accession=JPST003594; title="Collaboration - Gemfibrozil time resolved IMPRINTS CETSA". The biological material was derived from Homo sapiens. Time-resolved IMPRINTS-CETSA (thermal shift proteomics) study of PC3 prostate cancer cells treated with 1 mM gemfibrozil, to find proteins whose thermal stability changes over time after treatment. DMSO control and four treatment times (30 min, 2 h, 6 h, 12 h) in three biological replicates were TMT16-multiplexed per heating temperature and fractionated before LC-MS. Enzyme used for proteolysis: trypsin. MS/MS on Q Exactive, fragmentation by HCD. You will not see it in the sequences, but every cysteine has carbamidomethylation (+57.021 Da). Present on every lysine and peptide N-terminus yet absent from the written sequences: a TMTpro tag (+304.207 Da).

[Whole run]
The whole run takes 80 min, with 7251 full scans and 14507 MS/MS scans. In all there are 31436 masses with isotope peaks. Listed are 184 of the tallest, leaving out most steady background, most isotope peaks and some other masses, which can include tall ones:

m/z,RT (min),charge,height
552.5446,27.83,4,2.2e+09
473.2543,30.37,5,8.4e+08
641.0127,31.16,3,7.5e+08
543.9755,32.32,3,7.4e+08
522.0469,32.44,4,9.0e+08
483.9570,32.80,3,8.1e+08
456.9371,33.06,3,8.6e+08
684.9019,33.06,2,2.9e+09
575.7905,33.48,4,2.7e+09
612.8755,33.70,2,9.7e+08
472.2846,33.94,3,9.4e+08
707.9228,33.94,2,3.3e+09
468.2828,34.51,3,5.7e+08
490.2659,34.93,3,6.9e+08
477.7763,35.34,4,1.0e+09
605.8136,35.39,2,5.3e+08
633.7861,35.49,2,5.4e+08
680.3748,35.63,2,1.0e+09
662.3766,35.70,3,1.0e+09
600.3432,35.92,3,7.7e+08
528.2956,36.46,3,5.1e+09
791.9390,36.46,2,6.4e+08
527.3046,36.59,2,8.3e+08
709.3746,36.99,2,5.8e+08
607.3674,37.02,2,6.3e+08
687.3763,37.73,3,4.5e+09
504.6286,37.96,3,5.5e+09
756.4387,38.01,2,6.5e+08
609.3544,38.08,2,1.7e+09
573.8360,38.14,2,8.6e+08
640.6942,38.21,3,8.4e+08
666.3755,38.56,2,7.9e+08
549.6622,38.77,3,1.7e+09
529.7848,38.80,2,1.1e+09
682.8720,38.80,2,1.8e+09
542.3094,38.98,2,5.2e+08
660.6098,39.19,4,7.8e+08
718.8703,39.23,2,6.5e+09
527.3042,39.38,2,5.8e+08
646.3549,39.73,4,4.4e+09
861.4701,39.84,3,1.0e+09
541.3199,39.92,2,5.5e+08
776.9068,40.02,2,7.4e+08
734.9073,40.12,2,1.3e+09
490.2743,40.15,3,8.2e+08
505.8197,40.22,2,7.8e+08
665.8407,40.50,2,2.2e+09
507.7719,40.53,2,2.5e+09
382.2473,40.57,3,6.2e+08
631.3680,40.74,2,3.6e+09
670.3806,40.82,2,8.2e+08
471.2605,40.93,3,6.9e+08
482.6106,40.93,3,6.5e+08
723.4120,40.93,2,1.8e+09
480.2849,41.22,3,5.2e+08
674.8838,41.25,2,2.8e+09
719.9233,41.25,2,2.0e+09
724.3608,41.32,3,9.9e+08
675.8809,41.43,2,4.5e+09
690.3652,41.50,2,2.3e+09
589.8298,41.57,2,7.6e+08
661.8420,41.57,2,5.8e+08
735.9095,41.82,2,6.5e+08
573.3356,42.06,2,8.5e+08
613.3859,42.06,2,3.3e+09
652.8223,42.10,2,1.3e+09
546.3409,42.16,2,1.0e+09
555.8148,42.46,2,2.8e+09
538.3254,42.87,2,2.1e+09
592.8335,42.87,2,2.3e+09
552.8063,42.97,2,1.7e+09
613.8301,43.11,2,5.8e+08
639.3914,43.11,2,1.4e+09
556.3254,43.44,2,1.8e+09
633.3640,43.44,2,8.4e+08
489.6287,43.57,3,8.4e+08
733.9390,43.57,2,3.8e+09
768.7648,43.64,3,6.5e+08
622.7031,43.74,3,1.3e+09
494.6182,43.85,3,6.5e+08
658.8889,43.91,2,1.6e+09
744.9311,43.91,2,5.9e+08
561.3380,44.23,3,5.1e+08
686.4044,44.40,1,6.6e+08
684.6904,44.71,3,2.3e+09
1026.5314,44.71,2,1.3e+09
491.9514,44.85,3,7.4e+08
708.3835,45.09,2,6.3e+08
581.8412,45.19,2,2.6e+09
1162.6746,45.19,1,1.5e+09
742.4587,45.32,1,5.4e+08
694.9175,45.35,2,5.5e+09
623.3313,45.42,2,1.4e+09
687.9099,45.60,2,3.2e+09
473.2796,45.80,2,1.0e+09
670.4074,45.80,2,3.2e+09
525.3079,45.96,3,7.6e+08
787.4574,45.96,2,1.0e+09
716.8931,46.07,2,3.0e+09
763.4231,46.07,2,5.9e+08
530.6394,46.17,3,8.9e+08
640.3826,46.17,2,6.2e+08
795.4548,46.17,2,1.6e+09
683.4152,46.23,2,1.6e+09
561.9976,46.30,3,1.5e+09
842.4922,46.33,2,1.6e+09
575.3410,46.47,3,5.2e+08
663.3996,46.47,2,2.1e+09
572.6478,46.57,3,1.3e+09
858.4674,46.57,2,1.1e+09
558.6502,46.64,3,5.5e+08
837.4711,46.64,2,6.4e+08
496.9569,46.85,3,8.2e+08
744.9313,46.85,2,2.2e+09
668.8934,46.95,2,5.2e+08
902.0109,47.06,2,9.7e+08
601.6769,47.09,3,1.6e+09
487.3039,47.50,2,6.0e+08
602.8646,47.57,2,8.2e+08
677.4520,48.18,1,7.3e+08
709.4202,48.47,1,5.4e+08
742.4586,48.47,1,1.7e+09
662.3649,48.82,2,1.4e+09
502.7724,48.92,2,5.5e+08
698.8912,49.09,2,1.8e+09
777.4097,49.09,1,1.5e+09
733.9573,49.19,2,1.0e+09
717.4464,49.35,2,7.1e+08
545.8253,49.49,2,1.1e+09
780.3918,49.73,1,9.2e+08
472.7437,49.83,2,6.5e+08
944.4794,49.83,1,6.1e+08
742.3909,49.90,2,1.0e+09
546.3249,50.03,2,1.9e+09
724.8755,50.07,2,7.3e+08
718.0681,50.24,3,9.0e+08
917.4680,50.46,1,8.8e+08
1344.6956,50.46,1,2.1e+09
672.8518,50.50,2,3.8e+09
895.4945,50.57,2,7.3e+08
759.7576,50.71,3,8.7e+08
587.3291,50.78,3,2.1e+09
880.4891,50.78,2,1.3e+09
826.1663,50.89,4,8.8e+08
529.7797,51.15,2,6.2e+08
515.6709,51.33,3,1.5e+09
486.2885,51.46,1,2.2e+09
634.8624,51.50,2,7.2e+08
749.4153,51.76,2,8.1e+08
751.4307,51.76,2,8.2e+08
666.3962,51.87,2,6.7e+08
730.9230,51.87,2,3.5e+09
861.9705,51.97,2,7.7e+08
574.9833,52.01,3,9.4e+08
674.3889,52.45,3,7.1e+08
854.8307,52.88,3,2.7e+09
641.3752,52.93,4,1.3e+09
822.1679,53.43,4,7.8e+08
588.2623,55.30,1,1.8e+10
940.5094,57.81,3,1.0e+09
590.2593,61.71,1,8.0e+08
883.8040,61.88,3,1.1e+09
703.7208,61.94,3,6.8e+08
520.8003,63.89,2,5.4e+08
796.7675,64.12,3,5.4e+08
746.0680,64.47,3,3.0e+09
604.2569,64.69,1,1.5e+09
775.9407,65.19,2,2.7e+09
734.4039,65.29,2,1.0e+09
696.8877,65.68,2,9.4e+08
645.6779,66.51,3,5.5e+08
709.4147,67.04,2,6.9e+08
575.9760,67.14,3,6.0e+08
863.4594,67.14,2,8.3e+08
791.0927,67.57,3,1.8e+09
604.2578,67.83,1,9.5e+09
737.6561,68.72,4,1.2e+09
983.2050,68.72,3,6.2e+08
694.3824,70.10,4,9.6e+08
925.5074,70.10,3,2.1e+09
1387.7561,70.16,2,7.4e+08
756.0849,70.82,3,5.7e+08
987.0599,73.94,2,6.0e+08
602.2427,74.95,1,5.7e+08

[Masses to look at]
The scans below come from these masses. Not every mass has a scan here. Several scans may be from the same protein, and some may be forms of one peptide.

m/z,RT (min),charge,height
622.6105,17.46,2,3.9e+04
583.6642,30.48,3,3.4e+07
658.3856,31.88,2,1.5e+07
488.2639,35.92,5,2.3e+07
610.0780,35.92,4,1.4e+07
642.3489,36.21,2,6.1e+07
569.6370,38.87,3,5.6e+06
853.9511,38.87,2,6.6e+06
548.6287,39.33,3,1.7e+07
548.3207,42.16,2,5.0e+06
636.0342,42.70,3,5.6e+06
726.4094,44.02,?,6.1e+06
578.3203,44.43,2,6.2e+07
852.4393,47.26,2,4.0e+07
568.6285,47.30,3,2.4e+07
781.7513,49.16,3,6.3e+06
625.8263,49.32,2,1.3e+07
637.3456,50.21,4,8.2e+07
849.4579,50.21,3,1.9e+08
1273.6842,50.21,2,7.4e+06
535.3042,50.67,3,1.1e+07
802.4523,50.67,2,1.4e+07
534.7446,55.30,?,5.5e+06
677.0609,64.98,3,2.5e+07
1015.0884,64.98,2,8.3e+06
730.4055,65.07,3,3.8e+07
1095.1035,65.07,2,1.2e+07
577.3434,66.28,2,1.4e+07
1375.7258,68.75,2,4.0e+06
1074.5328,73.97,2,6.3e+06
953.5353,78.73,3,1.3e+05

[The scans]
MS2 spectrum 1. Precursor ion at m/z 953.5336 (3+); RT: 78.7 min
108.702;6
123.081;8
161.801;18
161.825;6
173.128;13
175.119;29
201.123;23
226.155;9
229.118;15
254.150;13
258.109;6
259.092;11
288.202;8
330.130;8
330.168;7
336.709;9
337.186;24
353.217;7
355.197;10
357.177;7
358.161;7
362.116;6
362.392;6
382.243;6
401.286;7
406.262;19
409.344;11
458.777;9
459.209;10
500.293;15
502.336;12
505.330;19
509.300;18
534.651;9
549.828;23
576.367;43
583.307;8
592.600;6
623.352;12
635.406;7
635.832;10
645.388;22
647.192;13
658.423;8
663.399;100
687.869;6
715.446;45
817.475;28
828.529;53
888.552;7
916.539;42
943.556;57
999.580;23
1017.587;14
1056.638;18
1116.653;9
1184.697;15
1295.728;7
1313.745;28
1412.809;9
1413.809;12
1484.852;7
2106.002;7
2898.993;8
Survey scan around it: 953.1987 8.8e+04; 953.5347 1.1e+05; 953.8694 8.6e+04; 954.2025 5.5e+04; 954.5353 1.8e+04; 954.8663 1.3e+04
Suggested sequence: unidentified

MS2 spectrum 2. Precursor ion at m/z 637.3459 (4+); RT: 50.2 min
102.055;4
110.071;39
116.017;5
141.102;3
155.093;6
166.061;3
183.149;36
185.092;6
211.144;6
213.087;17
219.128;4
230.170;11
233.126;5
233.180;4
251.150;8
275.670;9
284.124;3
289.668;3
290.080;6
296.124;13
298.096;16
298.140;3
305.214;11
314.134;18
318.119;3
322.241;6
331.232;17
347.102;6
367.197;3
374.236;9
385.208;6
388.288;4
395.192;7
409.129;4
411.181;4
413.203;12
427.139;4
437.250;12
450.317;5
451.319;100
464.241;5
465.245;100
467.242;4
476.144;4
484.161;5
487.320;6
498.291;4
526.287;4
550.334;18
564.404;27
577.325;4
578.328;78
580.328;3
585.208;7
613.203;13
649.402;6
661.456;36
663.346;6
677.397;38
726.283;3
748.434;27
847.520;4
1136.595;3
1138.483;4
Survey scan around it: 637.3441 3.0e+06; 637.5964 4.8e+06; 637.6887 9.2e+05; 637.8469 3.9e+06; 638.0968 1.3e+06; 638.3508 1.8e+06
Suggested sequence: CIVAPDTVIHCEGEPIK
Match probability: 99%
Fragment assignments: y1 (451.319); y2 (564.404); y3 (661.456); y3^2 (331.232); y5 (847.520); y7 (1136.595); b1 (465.245); b2 (578.328); b3 (677.397); b4 (748.434); a1 (437.250); a2 (550.334); a3 (649.402); PI-28 internal (183.149); PD-28 internal (185.092); PI internal (211.144); PD internal (213.087); IH internal (251.150); APD internal (284.124); CE internal (290.080); PDT-18 internal (296.124); HC internal (298.096); PDT internal (314.134); CEG internal (347.102); HCE-18 internal (409.129); IHC internal (411.181); PDTV internal (413.203); HCE internal (427.139); CEGE internal (476.144); HCEG internal (484.161); PDTVI internal (526.287); PDTVIH internal (663.346); E immonium (102.055); H immonium (110.071); cleaved tag (305.214)

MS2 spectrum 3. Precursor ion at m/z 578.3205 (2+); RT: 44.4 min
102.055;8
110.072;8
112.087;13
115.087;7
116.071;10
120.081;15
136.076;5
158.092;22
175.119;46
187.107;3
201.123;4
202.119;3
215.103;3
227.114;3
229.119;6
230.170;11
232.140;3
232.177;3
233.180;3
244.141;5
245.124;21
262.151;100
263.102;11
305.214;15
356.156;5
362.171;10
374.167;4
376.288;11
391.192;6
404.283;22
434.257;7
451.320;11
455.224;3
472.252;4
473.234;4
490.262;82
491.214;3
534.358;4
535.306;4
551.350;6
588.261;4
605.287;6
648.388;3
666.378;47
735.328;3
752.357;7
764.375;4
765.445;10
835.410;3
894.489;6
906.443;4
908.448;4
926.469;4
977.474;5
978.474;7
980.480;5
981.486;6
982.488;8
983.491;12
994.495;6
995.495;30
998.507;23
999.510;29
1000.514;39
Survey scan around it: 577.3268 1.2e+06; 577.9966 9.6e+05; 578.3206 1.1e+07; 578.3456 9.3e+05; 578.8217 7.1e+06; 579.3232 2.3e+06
Suggested sequence: VFDVESR
Match probability: 99%
Fragment assignments: y1 (175.119); y2 (262.151); y3 (391.192); y4 (490.262); y5 (605.287); y6 (752.357); b1 (404.283); b2 (551.350); b3 (666.378); b4 (765.445); b5 (894.489); y1-17 (158.092); y2-18 (244.141); y2-17 (245.124); y3-17 (374.167); y4-18 (472.252); y4-17 (473.234); y5-17 (588.261); y6-17 (735.328); a1 (376.288); DV-28 internal (187.107); VE-28 internal (201.123); DV internal (215.103); VE internal (229.119); FD internal (263.102); FDV internal (362.171); FDVE internal (491.214); E immonium (102.055); R-17 immonium (112.087); F immonium (120.081); cleaved tag (305.214)

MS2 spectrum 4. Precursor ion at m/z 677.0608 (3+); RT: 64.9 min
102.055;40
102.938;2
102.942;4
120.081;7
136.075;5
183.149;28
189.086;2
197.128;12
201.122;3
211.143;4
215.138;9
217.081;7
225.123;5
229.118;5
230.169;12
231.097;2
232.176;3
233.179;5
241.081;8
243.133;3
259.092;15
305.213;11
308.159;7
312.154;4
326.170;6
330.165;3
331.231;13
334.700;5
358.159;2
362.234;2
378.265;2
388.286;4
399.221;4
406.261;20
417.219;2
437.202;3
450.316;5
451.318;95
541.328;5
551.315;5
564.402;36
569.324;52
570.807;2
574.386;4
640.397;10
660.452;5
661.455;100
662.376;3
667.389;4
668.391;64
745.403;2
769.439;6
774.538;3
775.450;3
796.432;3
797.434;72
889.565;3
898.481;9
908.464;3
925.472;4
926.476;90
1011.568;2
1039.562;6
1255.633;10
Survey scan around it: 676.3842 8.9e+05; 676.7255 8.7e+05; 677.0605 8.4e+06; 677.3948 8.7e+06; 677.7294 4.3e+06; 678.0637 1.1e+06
Suggested sequence: TYVEEITDLPIK
Match probability: 99%
Fragment assignments: y1 (451.318); y2 (564.402); y3 (661.455); y3^2 (331.231); y4 (774.538); y5 (889.565); b1 (406.261); b2 (569.324); b3 (668.391); b4 (797.434); b5 (926.476); b6 (1039.562); b8 (1255.633); b2-18 (551.315); b5-18 (908.464); a1 (378.265); a2 (541.328); a3 (640.397); a4 (769.439); a5 (898.481); a6 (1011.568); LP-28 internal (183.149); TD-28 internal (189.086); IT-18 internal (197.128); VE-28 internal (201.122); LP internal (211.143); IT internal (215.138); TD internal (217.081); EI-18 internal (225.123); VE internal (229.118); EE-28 internal (231.097); EE-18 internal (241.081); EI internal (243.133); EE internal (259.092); ITD-18 internal (312.154); DLP internal (326.170); ITD internal (330.165); VEE internal (358.159); E immonium (102.055); Y immonium (136.075); cleaved tag (305.213)

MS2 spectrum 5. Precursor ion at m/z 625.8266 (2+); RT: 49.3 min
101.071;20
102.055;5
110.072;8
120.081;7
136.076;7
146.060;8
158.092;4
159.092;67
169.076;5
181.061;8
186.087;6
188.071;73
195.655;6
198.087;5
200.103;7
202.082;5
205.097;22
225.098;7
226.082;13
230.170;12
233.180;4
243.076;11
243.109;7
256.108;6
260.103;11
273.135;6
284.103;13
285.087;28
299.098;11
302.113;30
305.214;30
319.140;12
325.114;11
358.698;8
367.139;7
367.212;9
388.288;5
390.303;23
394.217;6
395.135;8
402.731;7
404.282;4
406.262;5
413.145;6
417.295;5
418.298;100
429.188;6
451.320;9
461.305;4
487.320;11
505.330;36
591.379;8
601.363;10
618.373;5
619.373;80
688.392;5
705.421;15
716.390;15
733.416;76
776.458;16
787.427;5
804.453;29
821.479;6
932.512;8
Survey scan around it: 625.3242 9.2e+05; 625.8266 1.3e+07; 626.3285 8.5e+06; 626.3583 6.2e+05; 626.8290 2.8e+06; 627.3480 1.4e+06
Suggested sequence: LSNNAQNW
Match probability: 99%
Fragment assignments: y1 (205.097); y2 (319.140); b1 (418.298); b2 (505.330); b3 (619.373); b4 (733.416); b5 (804.453); b6 (932.512); y2-17 (302.113); y3-18 (429.188); b2-18 (487.320); b3-18 (601.363); b4-17 (716.390); b5-17 (787.427); a1 (390.303); a3 (591.379); a4 (705.421); a5 (776.458); NA-28 internal (158.092); NA internal (186.087); AQ internal (200.103); SN internal (202.082); QN internal (243.109); Q immonium (101.071); W immonium (159.092); cleaved tag (305.214)

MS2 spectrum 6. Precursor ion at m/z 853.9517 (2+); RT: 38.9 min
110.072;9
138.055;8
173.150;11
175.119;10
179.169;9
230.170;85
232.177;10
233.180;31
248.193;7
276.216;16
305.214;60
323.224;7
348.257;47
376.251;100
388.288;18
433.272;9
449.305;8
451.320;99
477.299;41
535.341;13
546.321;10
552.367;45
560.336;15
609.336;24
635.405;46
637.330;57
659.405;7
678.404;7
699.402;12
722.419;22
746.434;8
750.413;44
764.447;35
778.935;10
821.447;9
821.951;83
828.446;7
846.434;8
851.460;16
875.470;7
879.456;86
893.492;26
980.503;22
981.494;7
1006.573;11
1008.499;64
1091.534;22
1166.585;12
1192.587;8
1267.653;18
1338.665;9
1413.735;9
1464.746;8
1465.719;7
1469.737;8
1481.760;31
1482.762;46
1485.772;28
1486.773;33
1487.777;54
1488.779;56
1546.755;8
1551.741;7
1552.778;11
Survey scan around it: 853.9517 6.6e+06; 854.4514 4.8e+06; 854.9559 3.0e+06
Suggested sequence: ATCLEEM[Oxidation]TK
Match probability: 99%
Fragment assignments: y1 (451.320); y2 (552.367); y3 (699.402); y4 (828.446); b1 (376.251); b2 (477.299); b3 (637.330); b4 (750.413); b5 (879.456); b6 (1008.499); y2-17 (535.341); y3-64 (635.405); y4-64 (764.447); y5-64 (893.492); y6-64 (1006.573); y8-64 (1267.653); b7-64 (1091.534); b8-64 (1192.587); a1 (348.257); a2 (449.305); a3 (609.336); a4 (722.419); a5 (851.460); a6 (980.503); prec-64^2 (821.951); cleaved tag (305.214)

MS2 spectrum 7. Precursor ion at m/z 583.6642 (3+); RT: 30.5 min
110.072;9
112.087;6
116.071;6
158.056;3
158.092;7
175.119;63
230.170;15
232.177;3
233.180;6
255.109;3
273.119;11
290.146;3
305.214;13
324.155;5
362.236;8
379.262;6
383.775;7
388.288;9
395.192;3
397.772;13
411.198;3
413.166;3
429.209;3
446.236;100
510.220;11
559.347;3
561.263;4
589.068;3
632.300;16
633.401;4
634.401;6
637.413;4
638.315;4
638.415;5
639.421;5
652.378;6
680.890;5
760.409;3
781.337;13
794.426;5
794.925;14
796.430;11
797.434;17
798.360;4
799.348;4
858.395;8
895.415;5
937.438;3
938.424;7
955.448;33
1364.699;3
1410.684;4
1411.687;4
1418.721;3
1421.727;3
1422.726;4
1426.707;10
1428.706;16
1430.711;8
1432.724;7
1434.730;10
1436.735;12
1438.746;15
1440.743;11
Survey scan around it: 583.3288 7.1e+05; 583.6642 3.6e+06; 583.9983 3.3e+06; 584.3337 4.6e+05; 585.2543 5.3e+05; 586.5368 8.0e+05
Suggested sequence: GKPPEADGVDR
Match probability: 99%
Fragment assignments: y1 (175.119); y2 (290.146); y4 (446.236); y5 (561.263); y6 (632.300); y8 (858.395); y9 (955.448); b1 (362.236); b2^2 (397.772); b5^2 (559.347); b7^2 (652.378); b8^2 (680.890); y1-17 (158.092); y2-17 (273.119); y4-17 (429.209); y9-18 (937.438); y9-17 (938.424); PPE internal (324.155); PPEA internal (395.192); PEAD internal (413.166); PPEAD internal (510.220); R-17 immonium (112.087); cleaved tag (305.214)

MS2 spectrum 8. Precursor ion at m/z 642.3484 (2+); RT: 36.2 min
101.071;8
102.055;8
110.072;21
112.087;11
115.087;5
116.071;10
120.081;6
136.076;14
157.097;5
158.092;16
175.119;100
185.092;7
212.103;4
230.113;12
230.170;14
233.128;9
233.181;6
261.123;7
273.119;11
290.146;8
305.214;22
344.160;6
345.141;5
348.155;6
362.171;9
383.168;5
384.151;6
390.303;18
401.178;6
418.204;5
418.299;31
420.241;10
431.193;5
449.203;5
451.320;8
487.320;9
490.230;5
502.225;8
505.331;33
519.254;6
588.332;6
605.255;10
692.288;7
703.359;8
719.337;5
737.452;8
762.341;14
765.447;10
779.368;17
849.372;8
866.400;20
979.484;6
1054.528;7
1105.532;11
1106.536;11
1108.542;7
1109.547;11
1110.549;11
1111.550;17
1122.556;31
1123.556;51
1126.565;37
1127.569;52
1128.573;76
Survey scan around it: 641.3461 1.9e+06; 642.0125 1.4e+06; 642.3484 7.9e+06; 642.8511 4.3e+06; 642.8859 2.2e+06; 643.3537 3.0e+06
Suggested sequence: ISPYTQDR
Match probability: 99%
Fragment assignments: y1 (175.119); y2 (290.146); y3 (418.204); y4 (519.254); y6 (779.368); y7 (866.400); b1 (418.299); b2 (505.331); b4 (765.447); y1-17 (158.092); y2-17 (273.119); y3-17 (401.178); y4-17 (502.225); y6-17 (762.341); y7-17 (849.372); b2-18 (487.320); a1 (390.303); a4 (737.452); PYT-18 internal (344.160); TQD internal (345.141); SPY internal (348.155); PYT internal (362.171); SPYT internal (449.203); PYTQ internal (490.230); PYTQD internal (605.255); Q immonium (101.071); R-17 immonium (112.087); Y immonium (136.076); cleaved tag (305.214)

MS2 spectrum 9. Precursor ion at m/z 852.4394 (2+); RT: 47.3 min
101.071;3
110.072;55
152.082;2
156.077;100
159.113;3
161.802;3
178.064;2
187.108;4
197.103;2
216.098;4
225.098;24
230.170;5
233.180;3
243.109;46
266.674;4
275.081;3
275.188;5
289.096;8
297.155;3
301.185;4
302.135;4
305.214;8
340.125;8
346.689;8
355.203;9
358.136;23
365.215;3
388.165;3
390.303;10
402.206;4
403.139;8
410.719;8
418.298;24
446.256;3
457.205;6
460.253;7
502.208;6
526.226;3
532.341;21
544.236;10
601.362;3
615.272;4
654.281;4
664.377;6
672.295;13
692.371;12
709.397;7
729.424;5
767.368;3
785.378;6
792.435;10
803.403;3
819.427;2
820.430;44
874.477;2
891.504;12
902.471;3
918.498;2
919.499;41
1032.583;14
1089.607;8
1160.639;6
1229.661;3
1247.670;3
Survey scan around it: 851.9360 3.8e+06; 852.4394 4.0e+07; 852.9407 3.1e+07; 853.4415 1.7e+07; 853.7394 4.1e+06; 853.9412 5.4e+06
Suggested sequence: LNCQVIGASVDSH
Match probability: 99%
Fragment assignments: y1 (156.077); y2 (243.109); y3 (358.136); y4 (457.205); y5 (544.236); y6 (615.272); y7 (672.295); y8 (785.378); b1 (418.298); b2 (532.341); b3 (692.371); b4 (820.430); b5 (919.499); b6 (1032.583); b7 (1089.607); b8 (1160.639); b9 (1247.670); y2-18 (225.098); y3-18 (340.125); y5-18 (526.226); y7-18 (654.281); y8-18 (767.368); b4-17 (803.403); b5-17 (902.471); b9-18 (1229.661); a1 (390.303); a3 (664.377); a4 (792.435); a5 (891.504); SV-28 internal (159.113); SV internal (187.108); GAS internal (216.098); NC internal (275.081); CQ internal (289.096); SVD internal (302.135); CQV internal (388.165); NCQ internal (403.139); NCQV internal (502.208); Q immonium (101.071); H immonium (110.072); cleaved tag (305.214)

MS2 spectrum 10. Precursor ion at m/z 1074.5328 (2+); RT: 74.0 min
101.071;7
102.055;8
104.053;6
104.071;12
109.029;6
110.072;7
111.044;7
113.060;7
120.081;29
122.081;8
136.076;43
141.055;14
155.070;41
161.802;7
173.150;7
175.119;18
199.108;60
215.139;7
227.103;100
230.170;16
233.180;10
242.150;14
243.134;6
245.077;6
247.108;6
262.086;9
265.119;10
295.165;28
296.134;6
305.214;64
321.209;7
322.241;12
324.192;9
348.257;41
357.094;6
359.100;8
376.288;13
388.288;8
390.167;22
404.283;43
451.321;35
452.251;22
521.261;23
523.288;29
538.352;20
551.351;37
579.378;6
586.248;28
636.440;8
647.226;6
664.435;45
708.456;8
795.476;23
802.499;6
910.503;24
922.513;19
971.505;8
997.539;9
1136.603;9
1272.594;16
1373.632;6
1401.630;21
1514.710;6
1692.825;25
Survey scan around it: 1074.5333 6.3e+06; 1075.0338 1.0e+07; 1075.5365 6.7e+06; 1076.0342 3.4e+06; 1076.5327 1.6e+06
Suggested sequence: VFIMDSCDELIPEYL
Match probability: 99%
Fragment assignments: y2 (295.165); y4 (521.261); b1 (404.283); b2 (551.351); b3 (664.435); b4 (795.476); b5 (910.503); b6 (997.539); b8 (1272.594); b9 (1401.630); b10 (1514.710); a1 (376.288); a3 (636.440); a9 (1373.632); PEY internal (390.167); E immonium (102.055); M immonium (104.053); F immonium (120.081); Y immonium (136.076); cleaved tag (305.214)

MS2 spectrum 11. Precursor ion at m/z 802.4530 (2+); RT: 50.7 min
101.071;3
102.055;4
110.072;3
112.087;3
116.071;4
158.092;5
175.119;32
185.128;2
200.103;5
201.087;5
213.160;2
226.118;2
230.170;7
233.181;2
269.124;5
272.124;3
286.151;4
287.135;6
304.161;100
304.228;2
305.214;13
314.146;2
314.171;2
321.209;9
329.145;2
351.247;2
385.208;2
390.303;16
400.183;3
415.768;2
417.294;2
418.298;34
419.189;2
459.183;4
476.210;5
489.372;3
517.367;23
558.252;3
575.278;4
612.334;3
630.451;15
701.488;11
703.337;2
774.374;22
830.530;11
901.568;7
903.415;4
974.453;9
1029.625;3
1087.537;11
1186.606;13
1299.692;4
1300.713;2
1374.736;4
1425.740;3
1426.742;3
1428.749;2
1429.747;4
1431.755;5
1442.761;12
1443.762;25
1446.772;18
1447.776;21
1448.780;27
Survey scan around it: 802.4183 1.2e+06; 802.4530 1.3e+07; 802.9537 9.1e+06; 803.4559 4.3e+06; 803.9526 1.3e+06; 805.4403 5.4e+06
Suggested sequence: LVLAEAQVGDER
Match probability: 99%
Fragment assignments: y1 (175.119); y2 (304.161); y3 (419.189); y4 (476.210); y5 (575.278); y6 (703.337); y7 (774.374); y8 (903.415); y9 (974.453); y10 (1087.537); y11 (1186.606); b1 (418.298); b2 (517.367); b3 (630.451); b4 (701.488); b5 (830.530); b6 (901.568); b7 (1029.625); y1-17 (158.092); y2-18 (286.151); y2-17 (287.135); y4-17 (459.183); y5-17 (558.252); a1 (390.303); a2 (489.372); LA internal (185.128); AQ internal (200.103); AE internal (201.087); VL internal (213.160); AEA internal (272.124); LAE internal (314.171); EAQ internal (329.145); LAEA internal (385.208); AEAQ internal (400.183); Q immonium (101.071); E immonium (102.055); R-17 immonium (112.087); cleaved tag (305.214)

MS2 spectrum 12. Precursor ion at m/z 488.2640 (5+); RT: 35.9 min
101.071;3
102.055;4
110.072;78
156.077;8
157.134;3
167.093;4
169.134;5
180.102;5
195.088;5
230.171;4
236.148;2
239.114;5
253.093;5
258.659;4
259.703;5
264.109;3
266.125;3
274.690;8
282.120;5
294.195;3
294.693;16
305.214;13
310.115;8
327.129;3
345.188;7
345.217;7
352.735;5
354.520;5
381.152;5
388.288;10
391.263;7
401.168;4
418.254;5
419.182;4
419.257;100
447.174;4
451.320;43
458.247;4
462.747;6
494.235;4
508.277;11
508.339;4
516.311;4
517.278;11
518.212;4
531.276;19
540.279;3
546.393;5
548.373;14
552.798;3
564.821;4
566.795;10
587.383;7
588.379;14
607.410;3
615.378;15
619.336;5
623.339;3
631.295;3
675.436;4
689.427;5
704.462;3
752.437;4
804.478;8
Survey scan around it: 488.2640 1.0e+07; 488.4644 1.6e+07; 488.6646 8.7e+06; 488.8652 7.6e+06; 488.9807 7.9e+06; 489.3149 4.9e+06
Suggested sequence: NPVHN[Deamidated]GHALLM[Oxidation]QDTHK
Match probability: 95%
Fragment assignments: y1 (451.320); y2 (588.379); y2^2 (294.693); y3 (689.427); y3^2 (345.217); y6^2 (540.279); b1 (419.257); b2 (516.311); b3 (615.378); b4 (752.437); b6^2 (462.747); b7^2 (531.276); b7^3 (354.520); b8^2 (566.795); b9^2 (623.339); y5-17^2 (458.247); y6-64^2 (508.277); a1 (391.263); a3 (587.383); GH-28 internal (167.093); GH internal (195.088); TH internal (239.114); HN[Deamidated] internal (253.093); GHA internal (266.125); HN[Deamidated]G internal (310.115); N[Deamidated]GHA internal (381.152); HN[Deamidated]GH internal (447.174); Q immonium (101.071); H immonium (110.072); cleaved tag (305.214)

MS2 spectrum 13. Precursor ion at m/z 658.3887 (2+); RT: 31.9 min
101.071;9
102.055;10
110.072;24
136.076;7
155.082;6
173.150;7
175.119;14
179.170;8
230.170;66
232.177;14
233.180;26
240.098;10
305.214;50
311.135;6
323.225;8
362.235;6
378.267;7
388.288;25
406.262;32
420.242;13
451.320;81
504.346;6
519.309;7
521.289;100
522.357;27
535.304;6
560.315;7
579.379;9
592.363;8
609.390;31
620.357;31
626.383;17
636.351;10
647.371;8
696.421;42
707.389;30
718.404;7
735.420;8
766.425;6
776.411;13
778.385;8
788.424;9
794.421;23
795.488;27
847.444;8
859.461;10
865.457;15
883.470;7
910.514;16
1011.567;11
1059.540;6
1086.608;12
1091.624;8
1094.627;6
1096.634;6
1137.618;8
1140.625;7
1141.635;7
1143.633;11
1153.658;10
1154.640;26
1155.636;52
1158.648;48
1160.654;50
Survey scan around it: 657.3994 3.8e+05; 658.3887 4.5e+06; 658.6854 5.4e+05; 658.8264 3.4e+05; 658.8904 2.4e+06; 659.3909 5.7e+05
Suggested sequence: TTEASAK
Match probability: 90%
Fragment assignments: y1 (451.320); y2 (522.357); y3 (609.390); y6 (910.514); b1 (406.262); b3 (636.351); b4 (707.389); b5 (794.421); b6 (865.457); y2-18 (504.346); y3-17 (592.363); b5-18 (776.411); b6-18 (847.444); a1 (378.267); a5 (766.425); E immonium (102.055); cleaved tag (305.214)

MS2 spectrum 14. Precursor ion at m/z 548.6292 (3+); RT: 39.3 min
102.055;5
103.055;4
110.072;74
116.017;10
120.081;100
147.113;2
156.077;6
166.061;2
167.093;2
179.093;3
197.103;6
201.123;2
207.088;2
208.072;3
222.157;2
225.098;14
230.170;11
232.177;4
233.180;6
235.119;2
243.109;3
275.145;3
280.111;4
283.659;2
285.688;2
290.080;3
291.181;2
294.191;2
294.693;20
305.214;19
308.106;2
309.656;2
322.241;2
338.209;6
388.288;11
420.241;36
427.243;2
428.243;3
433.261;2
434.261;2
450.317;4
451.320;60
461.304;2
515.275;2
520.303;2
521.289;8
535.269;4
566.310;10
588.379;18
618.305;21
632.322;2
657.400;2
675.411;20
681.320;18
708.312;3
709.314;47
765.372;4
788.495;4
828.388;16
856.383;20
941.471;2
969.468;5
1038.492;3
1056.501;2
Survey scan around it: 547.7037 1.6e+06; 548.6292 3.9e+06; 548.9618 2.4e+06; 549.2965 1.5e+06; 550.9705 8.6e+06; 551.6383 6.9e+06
Suggested sequence: M[Oxidation]QM[Oxidation]ELSHK
Match probability: 95%
Fragment assignments: y1 (451.320); y2 (588.379); y2^2 (294.693); y3 (675.411); y3^2 (338.209); y4 (788.495); b4 (856.383); b5 (969.468); b6 (1056.501); y3-18 (657.400); b6-18 (1038.492); a4 (828.388); a5 (941.471); E immonium (102.055); H immonium (110.072); cleaved tag (305.214)

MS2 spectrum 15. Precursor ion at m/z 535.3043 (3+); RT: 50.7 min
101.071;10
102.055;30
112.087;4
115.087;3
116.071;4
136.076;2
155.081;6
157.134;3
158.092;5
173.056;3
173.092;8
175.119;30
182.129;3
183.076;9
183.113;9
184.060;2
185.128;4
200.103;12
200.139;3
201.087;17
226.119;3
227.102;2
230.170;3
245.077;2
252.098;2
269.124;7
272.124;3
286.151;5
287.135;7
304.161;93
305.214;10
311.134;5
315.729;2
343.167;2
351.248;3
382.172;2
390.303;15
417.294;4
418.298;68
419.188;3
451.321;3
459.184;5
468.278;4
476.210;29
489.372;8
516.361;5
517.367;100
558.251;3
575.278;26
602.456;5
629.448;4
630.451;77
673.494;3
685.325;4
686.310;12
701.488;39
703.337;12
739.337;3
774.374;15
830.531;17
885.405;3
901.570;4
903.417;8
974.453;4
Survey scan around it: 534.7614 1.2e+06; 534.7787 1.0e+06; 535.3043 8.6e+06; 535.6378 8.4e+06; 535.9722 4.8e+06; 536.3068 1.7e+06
The same neutral mass as scan 11, at another charge and at about the same time. Recurring here: scan 11's y2, y3, y4, y5, y6, y7, y8 and y9.
Suggested sequence: LVLAEAQVGDER
Match probability: 99%
Fragment assignments: y1 (175.119); y2 (304.161); y3 (419.188); y4 (476.210); y5 (575.278); y6 (703.337); y7 (774.374); y8 (903.417); y9 (974.453); b1 (418.298); b2 (517.367); b3 (630.451); b4 (701.488); b5 (830.531); b6 (901.570); y1-17 (158.092); y2-18 (286.151); y2-17 (287.135); y4-17 (459.184); y5-17 (558.251); y6-18 (685.325); y6-17 (686.310); y6-18^2 (343.167); y8-18 (885.405); a1 (390.303); a2 (489.372); a3 (602.456); a4 (673.494); LA-28 internal (157.134); GD internal (173.056); AE-28 internal (173.092); AE-18 internal (183.076); LA internal (185.128); AQ internal (200.103); AE internal (201.087); DE internal (245.077); AEA internal (272.124); Q immonium (101.071); E immonium (102.055); R-17 immonium (112.087); cleaved tag (305.214)

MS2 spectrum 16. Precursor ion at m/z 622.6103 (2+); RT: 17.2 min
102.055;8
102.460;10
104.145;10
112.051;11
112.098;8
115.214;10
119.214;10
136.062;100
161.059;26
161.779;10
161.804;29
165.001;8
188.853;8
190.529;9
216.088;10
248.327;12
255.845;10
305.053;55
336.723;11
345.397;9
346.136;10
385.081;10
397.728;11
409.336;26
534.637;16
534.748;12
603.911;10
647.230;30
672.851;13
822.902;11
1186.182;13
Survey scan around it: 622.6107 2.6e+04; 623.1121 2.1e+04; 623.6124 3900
Suggested sequence: none found

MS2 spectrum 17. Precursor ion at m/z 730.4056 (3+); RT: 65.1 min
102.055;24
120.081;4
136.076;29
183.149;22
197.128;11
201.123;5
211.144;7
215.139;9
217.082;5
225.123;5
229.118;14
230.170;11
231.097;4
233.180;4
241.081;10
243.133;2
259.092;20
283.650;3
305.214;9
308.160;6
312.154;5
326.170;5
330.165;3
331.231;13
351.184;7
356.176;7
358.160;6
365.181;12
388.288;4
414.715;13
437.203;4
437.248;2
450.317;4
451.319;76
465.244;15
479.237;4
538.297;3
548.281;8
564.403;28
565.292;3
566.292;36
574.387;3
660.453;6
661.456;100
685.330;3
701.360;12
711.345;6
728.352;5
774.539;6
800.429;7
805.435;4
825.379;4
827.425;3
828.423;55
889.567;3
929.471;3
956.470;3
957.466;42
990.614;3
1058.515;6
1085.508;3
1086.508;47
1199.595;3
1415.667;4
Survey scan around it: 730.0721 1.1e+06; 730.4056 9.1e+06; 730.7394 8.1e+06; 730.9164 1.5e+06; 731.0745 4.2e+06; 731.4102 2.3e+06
Compared with scan 4, this peptide measures about 160.03 Da heavier. Shared peaks include scan 4's y1, y2, y3, y3^2, y4 and y5. Moved by the same mass: scan 4's b1 to 566.292 (b2 here), b3 to 828.423 (b4 here), b4 to 957.466 (b5 here), b5 to 1086.508 (b6 here), b6 to 1199.595 (b7 here).
Suggested sequence: CTYVEEITDLPIK
Match probability: 99%
Fragment assignments: y1 (451.319); y2 (564.403); y3 (661.456); y3^2 (331.231); y4 (774.539); y5 (889.567); y6 (990.614); b1 (465.244); b2 (566.292); b4 (828.423); b5 (957.466); b6 (1086.508); b7 (1199.595); b9 (1415.667); b2-18 (548.281); b3-18 (711.345); a1 (437.248); a2 (538.297); a3 (701.360); a4 (800.429); a5 (929.471); a6 (1058.515); LP-28 internal (183.149); IT-18 internal (197.128); VE-28 internal (201.123); LP internal (211.144); IT internal (215.139); TD internal (217.082); EI-18 internal (225.123); VE internal (229.118); EE-28 internal (231.097); EE-18 internal (241.081); EI internal (243.133); EE internal (259.092); ITD-18 internal (312.154); DLP internal (326.170); ITD internal (330.165); VEE internal (358.160); E immonium (102.055); Y immonium (136.076); cleaved tag (305.214)

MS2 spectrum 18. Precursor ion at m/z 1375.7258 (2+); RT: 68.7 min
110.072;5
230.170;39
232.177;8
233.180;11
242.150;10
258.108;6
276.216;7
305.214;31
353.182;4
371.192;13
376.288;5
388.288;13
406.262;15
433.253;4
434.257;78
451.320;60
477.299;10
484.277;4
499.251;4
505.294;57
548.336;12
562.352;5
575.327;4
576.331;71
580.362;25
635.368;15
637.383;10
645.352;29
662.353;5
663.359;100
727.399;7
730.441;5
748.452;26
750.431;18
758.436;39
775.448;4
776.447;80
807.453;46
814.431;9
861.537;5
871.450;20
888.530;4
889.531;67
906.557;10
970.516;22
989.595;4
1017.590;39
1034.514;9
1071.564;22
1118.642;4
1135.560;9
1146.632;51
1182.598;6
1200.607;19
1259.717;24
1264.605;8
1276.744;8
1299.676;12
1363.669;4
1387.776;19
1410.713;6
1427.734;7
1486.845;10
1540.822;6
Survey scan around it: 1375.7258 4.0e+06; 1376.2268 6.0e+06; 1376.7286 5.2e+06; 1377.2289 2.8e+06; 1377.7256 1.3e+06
Suggested sequence: EAASILQELQVETYGSM[Oxidation]EK
Match probability: 99%
Fragment assignments: y1 (451.320); y2 (580.362); y3 (727.399); y4 (814.431); y5 (871.450); y6 (1034.514); y7 (1135.560); y8 (1264.605); y9 (1363.669); b1 (434.257); b2 (505.294); b3 (576.331); b4 (663.359); b5 (776.447); b6 (889.531); b7 (1017.590); b8 (1146.632); b9 (1259.717); b10 (1387.776); b11 (1486.845); y2-18 (562.352); y4-64 (750.431); y5-64 (807.453); y6-64 (970.516); y7-64 (1071.564); y8-64 (1200.607); y9-64 (1299.676); y10-64 (1427.734); y11-64 (1540.822); b4-18 (645.352); b5-18 (758.436); a1 (406.262); a2 (477.299); a3 (548.336); a4 (635.368); a5 (748.452); a6 (861.537); a7 (989.595); a8 (1118.642); LQ internal (242.150); QE internal (258.108); LQE-18 internal (353.182); LQE internal (371.192); ILQE internal (484.277); QELQ internal (499.251); cleaved tag (305.214)

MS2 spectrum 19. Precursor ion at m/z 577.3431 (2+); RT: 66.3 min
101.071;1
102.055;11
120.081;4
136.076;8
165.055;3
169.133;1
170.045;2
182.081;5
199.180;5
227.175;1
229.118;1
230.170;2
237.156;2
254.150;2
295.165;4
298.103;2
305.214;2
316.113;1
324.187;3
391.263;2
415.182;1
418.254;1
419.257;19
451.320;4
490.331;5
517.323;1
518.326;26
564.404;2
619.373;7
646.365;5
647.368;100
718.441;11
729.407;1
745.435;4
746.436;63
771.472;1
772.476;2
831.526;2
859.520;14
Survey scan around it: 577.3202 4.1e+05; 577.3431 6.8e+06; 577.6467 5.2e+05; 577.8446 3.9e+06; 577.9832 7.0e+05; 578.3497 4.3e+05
Suggested sequence: NVEVLIY
Match probability: 99%
Fragment assignments: y1 (182.081); y2 (295.165); b1 (419.257); b2 (518.326); b3 (647.368); b4 (746.436); b5 (859.520); b4-17 (729.407); a1 (391.263); a2 (490.331); a3 (619.373); a4 (718.441); a5 (831.526); LI-28 internal (199.180); LI internal (227.175); VE internal (229.118); E immonium (102.055); Y immonium (136.076); cleaved tag (305.214)

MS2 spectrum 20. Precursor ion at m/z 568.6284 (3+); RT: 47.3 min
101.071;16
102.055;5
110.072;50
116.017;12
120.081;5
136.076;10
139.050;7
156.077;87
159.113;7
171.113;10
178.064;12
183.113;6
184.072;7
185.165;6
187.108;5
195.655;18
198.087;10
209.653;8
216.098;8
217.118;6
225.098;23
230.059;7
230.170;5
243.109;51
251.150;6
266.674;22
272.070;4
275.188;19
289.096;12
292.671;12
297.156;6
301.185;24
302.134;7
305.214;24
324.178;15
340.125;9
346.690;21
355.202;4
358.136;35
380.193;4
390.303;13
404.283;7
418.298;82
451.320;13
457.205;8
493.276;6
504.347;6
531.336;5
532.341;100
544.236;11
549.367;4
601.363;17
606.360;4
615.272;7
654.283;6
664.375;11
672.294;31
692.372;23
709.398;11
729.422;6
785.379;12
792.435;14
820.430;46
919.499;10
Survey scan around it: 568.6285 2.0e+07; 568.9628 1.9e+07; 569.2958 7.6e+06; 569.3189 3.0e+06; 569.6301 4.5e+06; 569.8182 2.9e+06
Same neutral mass as scan 9, in a different charge state and at about the same time. Recurring here: that scan's y1, y2, y3, y4, y5, y6, y7 and y8.
Suggested sequence: LNCQVIGASVDSH
Match probability: 99%
Fragment assignments: y1 (156.077); y2 (243.109); y3 (358.136); y4 (457.205); y5 (544.236); y6 (615.272); y7 (672.294); y8 (785.379); b1 (418.298); b2 (532.341); b3 (692.372); b4 (820.430); b5 (919.499); y2-18 (225.098); y3-18 (340.125); y7-18 (654.283); a1 (390.303); a2 (504.347); a3 (664.375); a4 (792.435); SV-28 internal (159.113); IG internal (171.113); SV internal (187.108); GAS-18 internal (198.087); GAS internal (216.098); CQ internal (289.096); SVD internal (302.134); Q immonium (101.071); H immonium (110.072); cleaved tag (305.214)

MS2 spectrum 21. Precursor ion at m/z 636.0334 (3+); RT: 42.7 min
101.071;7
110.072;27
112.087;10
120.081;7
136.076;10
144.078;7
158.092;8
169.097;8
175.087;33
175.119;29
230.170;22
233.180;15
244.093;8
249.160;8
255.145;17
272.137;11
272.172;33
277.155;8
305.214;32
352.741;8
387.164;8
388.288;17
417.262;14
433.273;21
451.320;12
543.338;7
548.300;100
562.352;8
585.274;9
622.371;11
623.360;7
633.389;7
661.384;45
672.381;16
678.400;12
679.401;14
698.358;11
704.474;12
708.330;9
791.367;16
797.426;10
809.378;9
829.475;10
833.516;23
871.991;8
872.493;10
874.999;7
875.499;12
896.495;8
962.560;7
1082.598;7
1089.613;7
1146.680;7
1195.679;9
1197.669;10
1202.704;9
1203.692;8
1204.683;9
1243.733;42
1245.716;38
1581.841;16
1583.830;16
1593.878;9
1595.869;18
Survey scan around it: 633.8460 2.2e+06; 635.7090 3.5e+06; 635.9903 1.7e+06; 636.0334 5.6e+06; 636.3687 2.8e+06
Suggested sequence: QDLPSLDEKPR
Match probability: 99%
Fragment assignments: y1 (175.119); y2 (272.172); y3 (704.474); y3^2 (352.741); y4 (833.516); y4^2 (417.262); y8 (1245.716); y8^2 (623.360); b1 (433.273); b2 (548.300); b3 (661.384); y1-17 (158.092); y2-17 (255.145); a3 (633.389); Q immonium (101.071); R-17 immonium (112.087); cleaved tag (305.214)

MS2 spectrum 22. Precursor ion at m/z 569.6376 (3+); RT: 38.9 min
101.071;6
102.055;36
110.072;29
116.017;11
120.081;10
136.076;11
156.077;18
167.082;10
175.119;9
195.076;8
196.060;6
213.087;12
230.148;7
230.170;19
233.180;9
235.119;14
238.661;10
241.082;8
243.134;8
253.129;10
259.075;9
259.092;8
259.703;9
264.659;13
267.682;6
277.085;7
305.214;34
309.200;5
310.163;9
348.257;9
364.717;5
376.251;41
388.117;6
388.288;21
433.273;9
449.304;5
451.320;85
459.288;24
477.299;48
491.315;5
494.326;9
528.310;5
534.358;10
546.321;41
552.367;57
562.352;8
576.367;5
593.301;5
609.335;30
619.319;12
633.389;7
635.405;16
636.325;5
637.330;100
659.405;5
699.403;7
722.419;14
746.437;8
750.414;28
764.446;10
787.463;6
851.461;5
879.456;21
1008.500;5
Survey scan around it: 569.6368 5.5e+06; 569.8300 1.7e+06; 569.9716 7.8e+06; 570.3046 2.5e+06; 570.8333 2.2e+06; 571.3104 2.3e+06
Same neutral mass as scan 6, in a different charge state and at about the same time. Shared peaks include scan 6's b2, b3, b4, b5, b6, y1, y2 and y3.
Suggested sequence: ATCLEEM[Oxidation]TK
Match probability: 99%
Fragment assignments: y1 (451.320); y2 (552.367); y3 (699.403); b1 (376.251); b2 (477.299); b3 (637.330); b4 (750.414); b5 (879.456); b6 (1008.500); y2-18 (534.358); y2-18^2 (267.682); y3-64 (635.405); y4-64 (764.446); b2-18 (459.288); b3-18 (619.319); a1 (348.257); a2 (449.304); a3 (609.335); a4 (722.419); a5 (851.461); EE-18 internal (241.082); LE internal (243.134); EM[Oxidation]-18 internal (259.075); EE internal (259.092); EM[Oxidation] internal (277.085); E immonium (102.055); cleaved tag (305.214)

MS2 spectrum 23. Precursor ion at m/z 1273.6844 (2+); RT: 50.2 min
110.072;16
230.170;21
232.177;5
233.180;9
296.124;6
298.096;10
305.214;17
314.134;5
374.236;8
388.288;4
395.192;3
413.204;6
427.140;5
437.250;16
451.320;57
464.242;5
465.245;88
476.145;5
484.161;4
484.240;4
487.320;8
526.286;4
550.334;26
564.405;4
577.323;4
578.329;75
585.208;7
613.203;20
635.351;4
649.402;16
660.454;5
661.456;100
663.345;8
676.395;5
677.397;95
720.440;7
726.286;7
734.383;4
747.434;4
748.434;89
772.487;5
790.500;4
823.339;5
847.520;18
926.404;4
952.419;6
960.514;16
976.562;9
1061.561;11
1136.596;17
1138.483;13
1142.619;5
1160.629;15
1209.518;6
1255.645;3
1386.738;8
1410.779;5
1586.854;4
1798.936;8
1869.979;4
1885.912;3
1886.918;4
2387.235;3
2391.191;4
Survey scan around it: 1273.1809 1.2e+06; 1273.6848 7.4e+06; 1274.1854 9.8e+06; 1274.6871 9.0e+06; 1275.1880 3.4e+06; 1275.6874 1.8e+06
Same neutral mass as scan 2, at another charge and at about the same time. Recurring here: that scan's b2, b3, b4, y1, y2, y3, y5 and y7.
Suggested sequence: CIVAPDTVIHCEGEPIK
Match probability: 99%
Fragment assignments: y1 (451.320); y2 (564.405); y3 (661.456); y4 (790.500); y5 (847.520); y6 (976.562); y7 (1136.596); y9 (1386.738); y11 (1586.854); y13 (1798.936); y14 (1869.979); b1 (465.245); b2 (578.329); b3 (677.397); b4 (748.434); b6 (960.514); b7 (1061.561); b8 (1160.629); b10 (1410.779); b14 (1885.912); y4-18 (772.487); y8-18 (1255.645); b8-18 (1142.619); a1 (437.250); a2 (550.334); a3 (649.402); a4 (720.440); PDT-18 internal (296.124); HC internal (298.096); PDT internal (314.134); PDTV internal (413.204); HCE internal (427.140); CEGE internal (476.145); HCEG internal (484.161); PDTVI internal (526.286); PDTVIH internal (663.345); H immonium (110.072); cleaved tag (305.214); b14 M+1 (1886.918)

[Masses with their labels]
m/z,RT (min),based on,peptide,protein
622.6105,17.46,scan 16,unknown,-
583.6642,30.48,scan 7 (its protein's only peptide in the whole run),GKPPEADGVDR,TJP1 (rests on one peptide)
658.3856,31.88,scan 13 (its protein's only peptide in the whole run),TTEASAK,CEMIP (rests on one peptide)
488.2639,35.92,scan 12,NPVHN[Deamidated]GHALLM[Oxidation]QDTHK,PAPSS1
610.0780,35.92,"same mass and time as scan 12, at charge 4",NPVHN[Deamidated]GHALLM[Oxidation]QDTHK,PAPSS1
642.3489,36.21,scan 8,ISPYTQDR,PAPSS1
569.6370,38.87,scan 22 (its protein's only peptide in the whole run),ATCLEEM[Oxidation]TK,QTRT1 (rests on one peptide)
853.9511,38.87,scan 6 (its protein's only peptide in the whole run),ATCLEEM[Oxidation]TK,QTRT1 (rests on one peptide)
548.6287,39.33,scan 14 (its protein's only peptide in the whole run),M[Oxidation]QM[Oxidation]ELSHK,MAD1L1 (rests on one peptide)
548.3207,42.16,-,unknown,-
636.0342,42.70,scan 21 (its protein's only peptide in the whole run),QDLPSLDEKPR,HSPH1 (rests on one peptide)
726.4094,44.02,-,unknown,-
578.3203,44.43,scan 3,VFDVESR,RRAGA (or a close relative)
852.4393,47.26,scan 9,LNCQVIGASVDSH,PRDX1
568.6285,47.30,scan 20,LNCQVIGASVDSH,PRDX1
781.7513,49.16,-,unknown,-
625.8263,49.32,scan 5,LSNNAQNW,PAPSS1
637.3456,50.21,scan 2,CIVAPDTVIHCEGEPIK,VCP
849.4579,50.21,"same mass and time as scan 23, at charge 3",CIVAPDTVIHCEGEPIK,VCP
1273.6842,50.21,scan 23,CIVAPDTVIHCEGEPIK,VCP
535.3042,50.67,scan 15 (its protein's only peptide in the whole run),LVLAEAQVGDER,BCAM (rests on one peptide)
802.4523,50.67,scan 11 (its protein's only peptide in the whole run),LVLAEAQVGDER,BCAM (rests on one peptide)
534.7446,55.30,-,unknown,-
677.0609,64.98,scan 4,TYVEEITDLPIK,PSMD12
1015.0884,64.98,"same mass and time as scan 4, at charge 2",TYVEEITDLPIK,PSMD12
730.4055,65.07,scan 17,CTYVEEITDLPIK,PSMD12
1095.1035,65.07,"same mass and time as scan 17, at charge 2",CTYVEEITDLPIK,PSMD12
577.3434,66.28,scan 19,NVEVLIY,RRAGA (or a close relative)
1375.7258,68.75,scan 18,EAASILQELQVETYGSM[Oxidation]EK,PSMD12
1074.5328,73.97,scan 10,VFIMDSCDELIPEYL,HSP90AB1 (or a close relative)
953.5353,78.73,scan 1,unknown,-

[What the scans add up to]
- Scans 3 and 19: 2 peptides of Ras-related GTP-binding protein A (RRAGA, Q7L523). These scans cover residues 84-97 of its 313 residues. Each could also come from a close relative.
- Scans 4, 17 and 18: 3 peptides of 26S proteasome non-ATPase regulatory subunit 12 (PSMD12, O00232). These scans cover residues 109-121 and 161-179 of its 456 residues.
- Scans 5, 8 and 12: 3 peptides of Bifunctional 3'-phosphoadenosine 5'-phosphosulfate synthase 1 (PAPSS1, O43252). These scans cover residues 13-20, 132-139 and 422-437 of its 624 residues.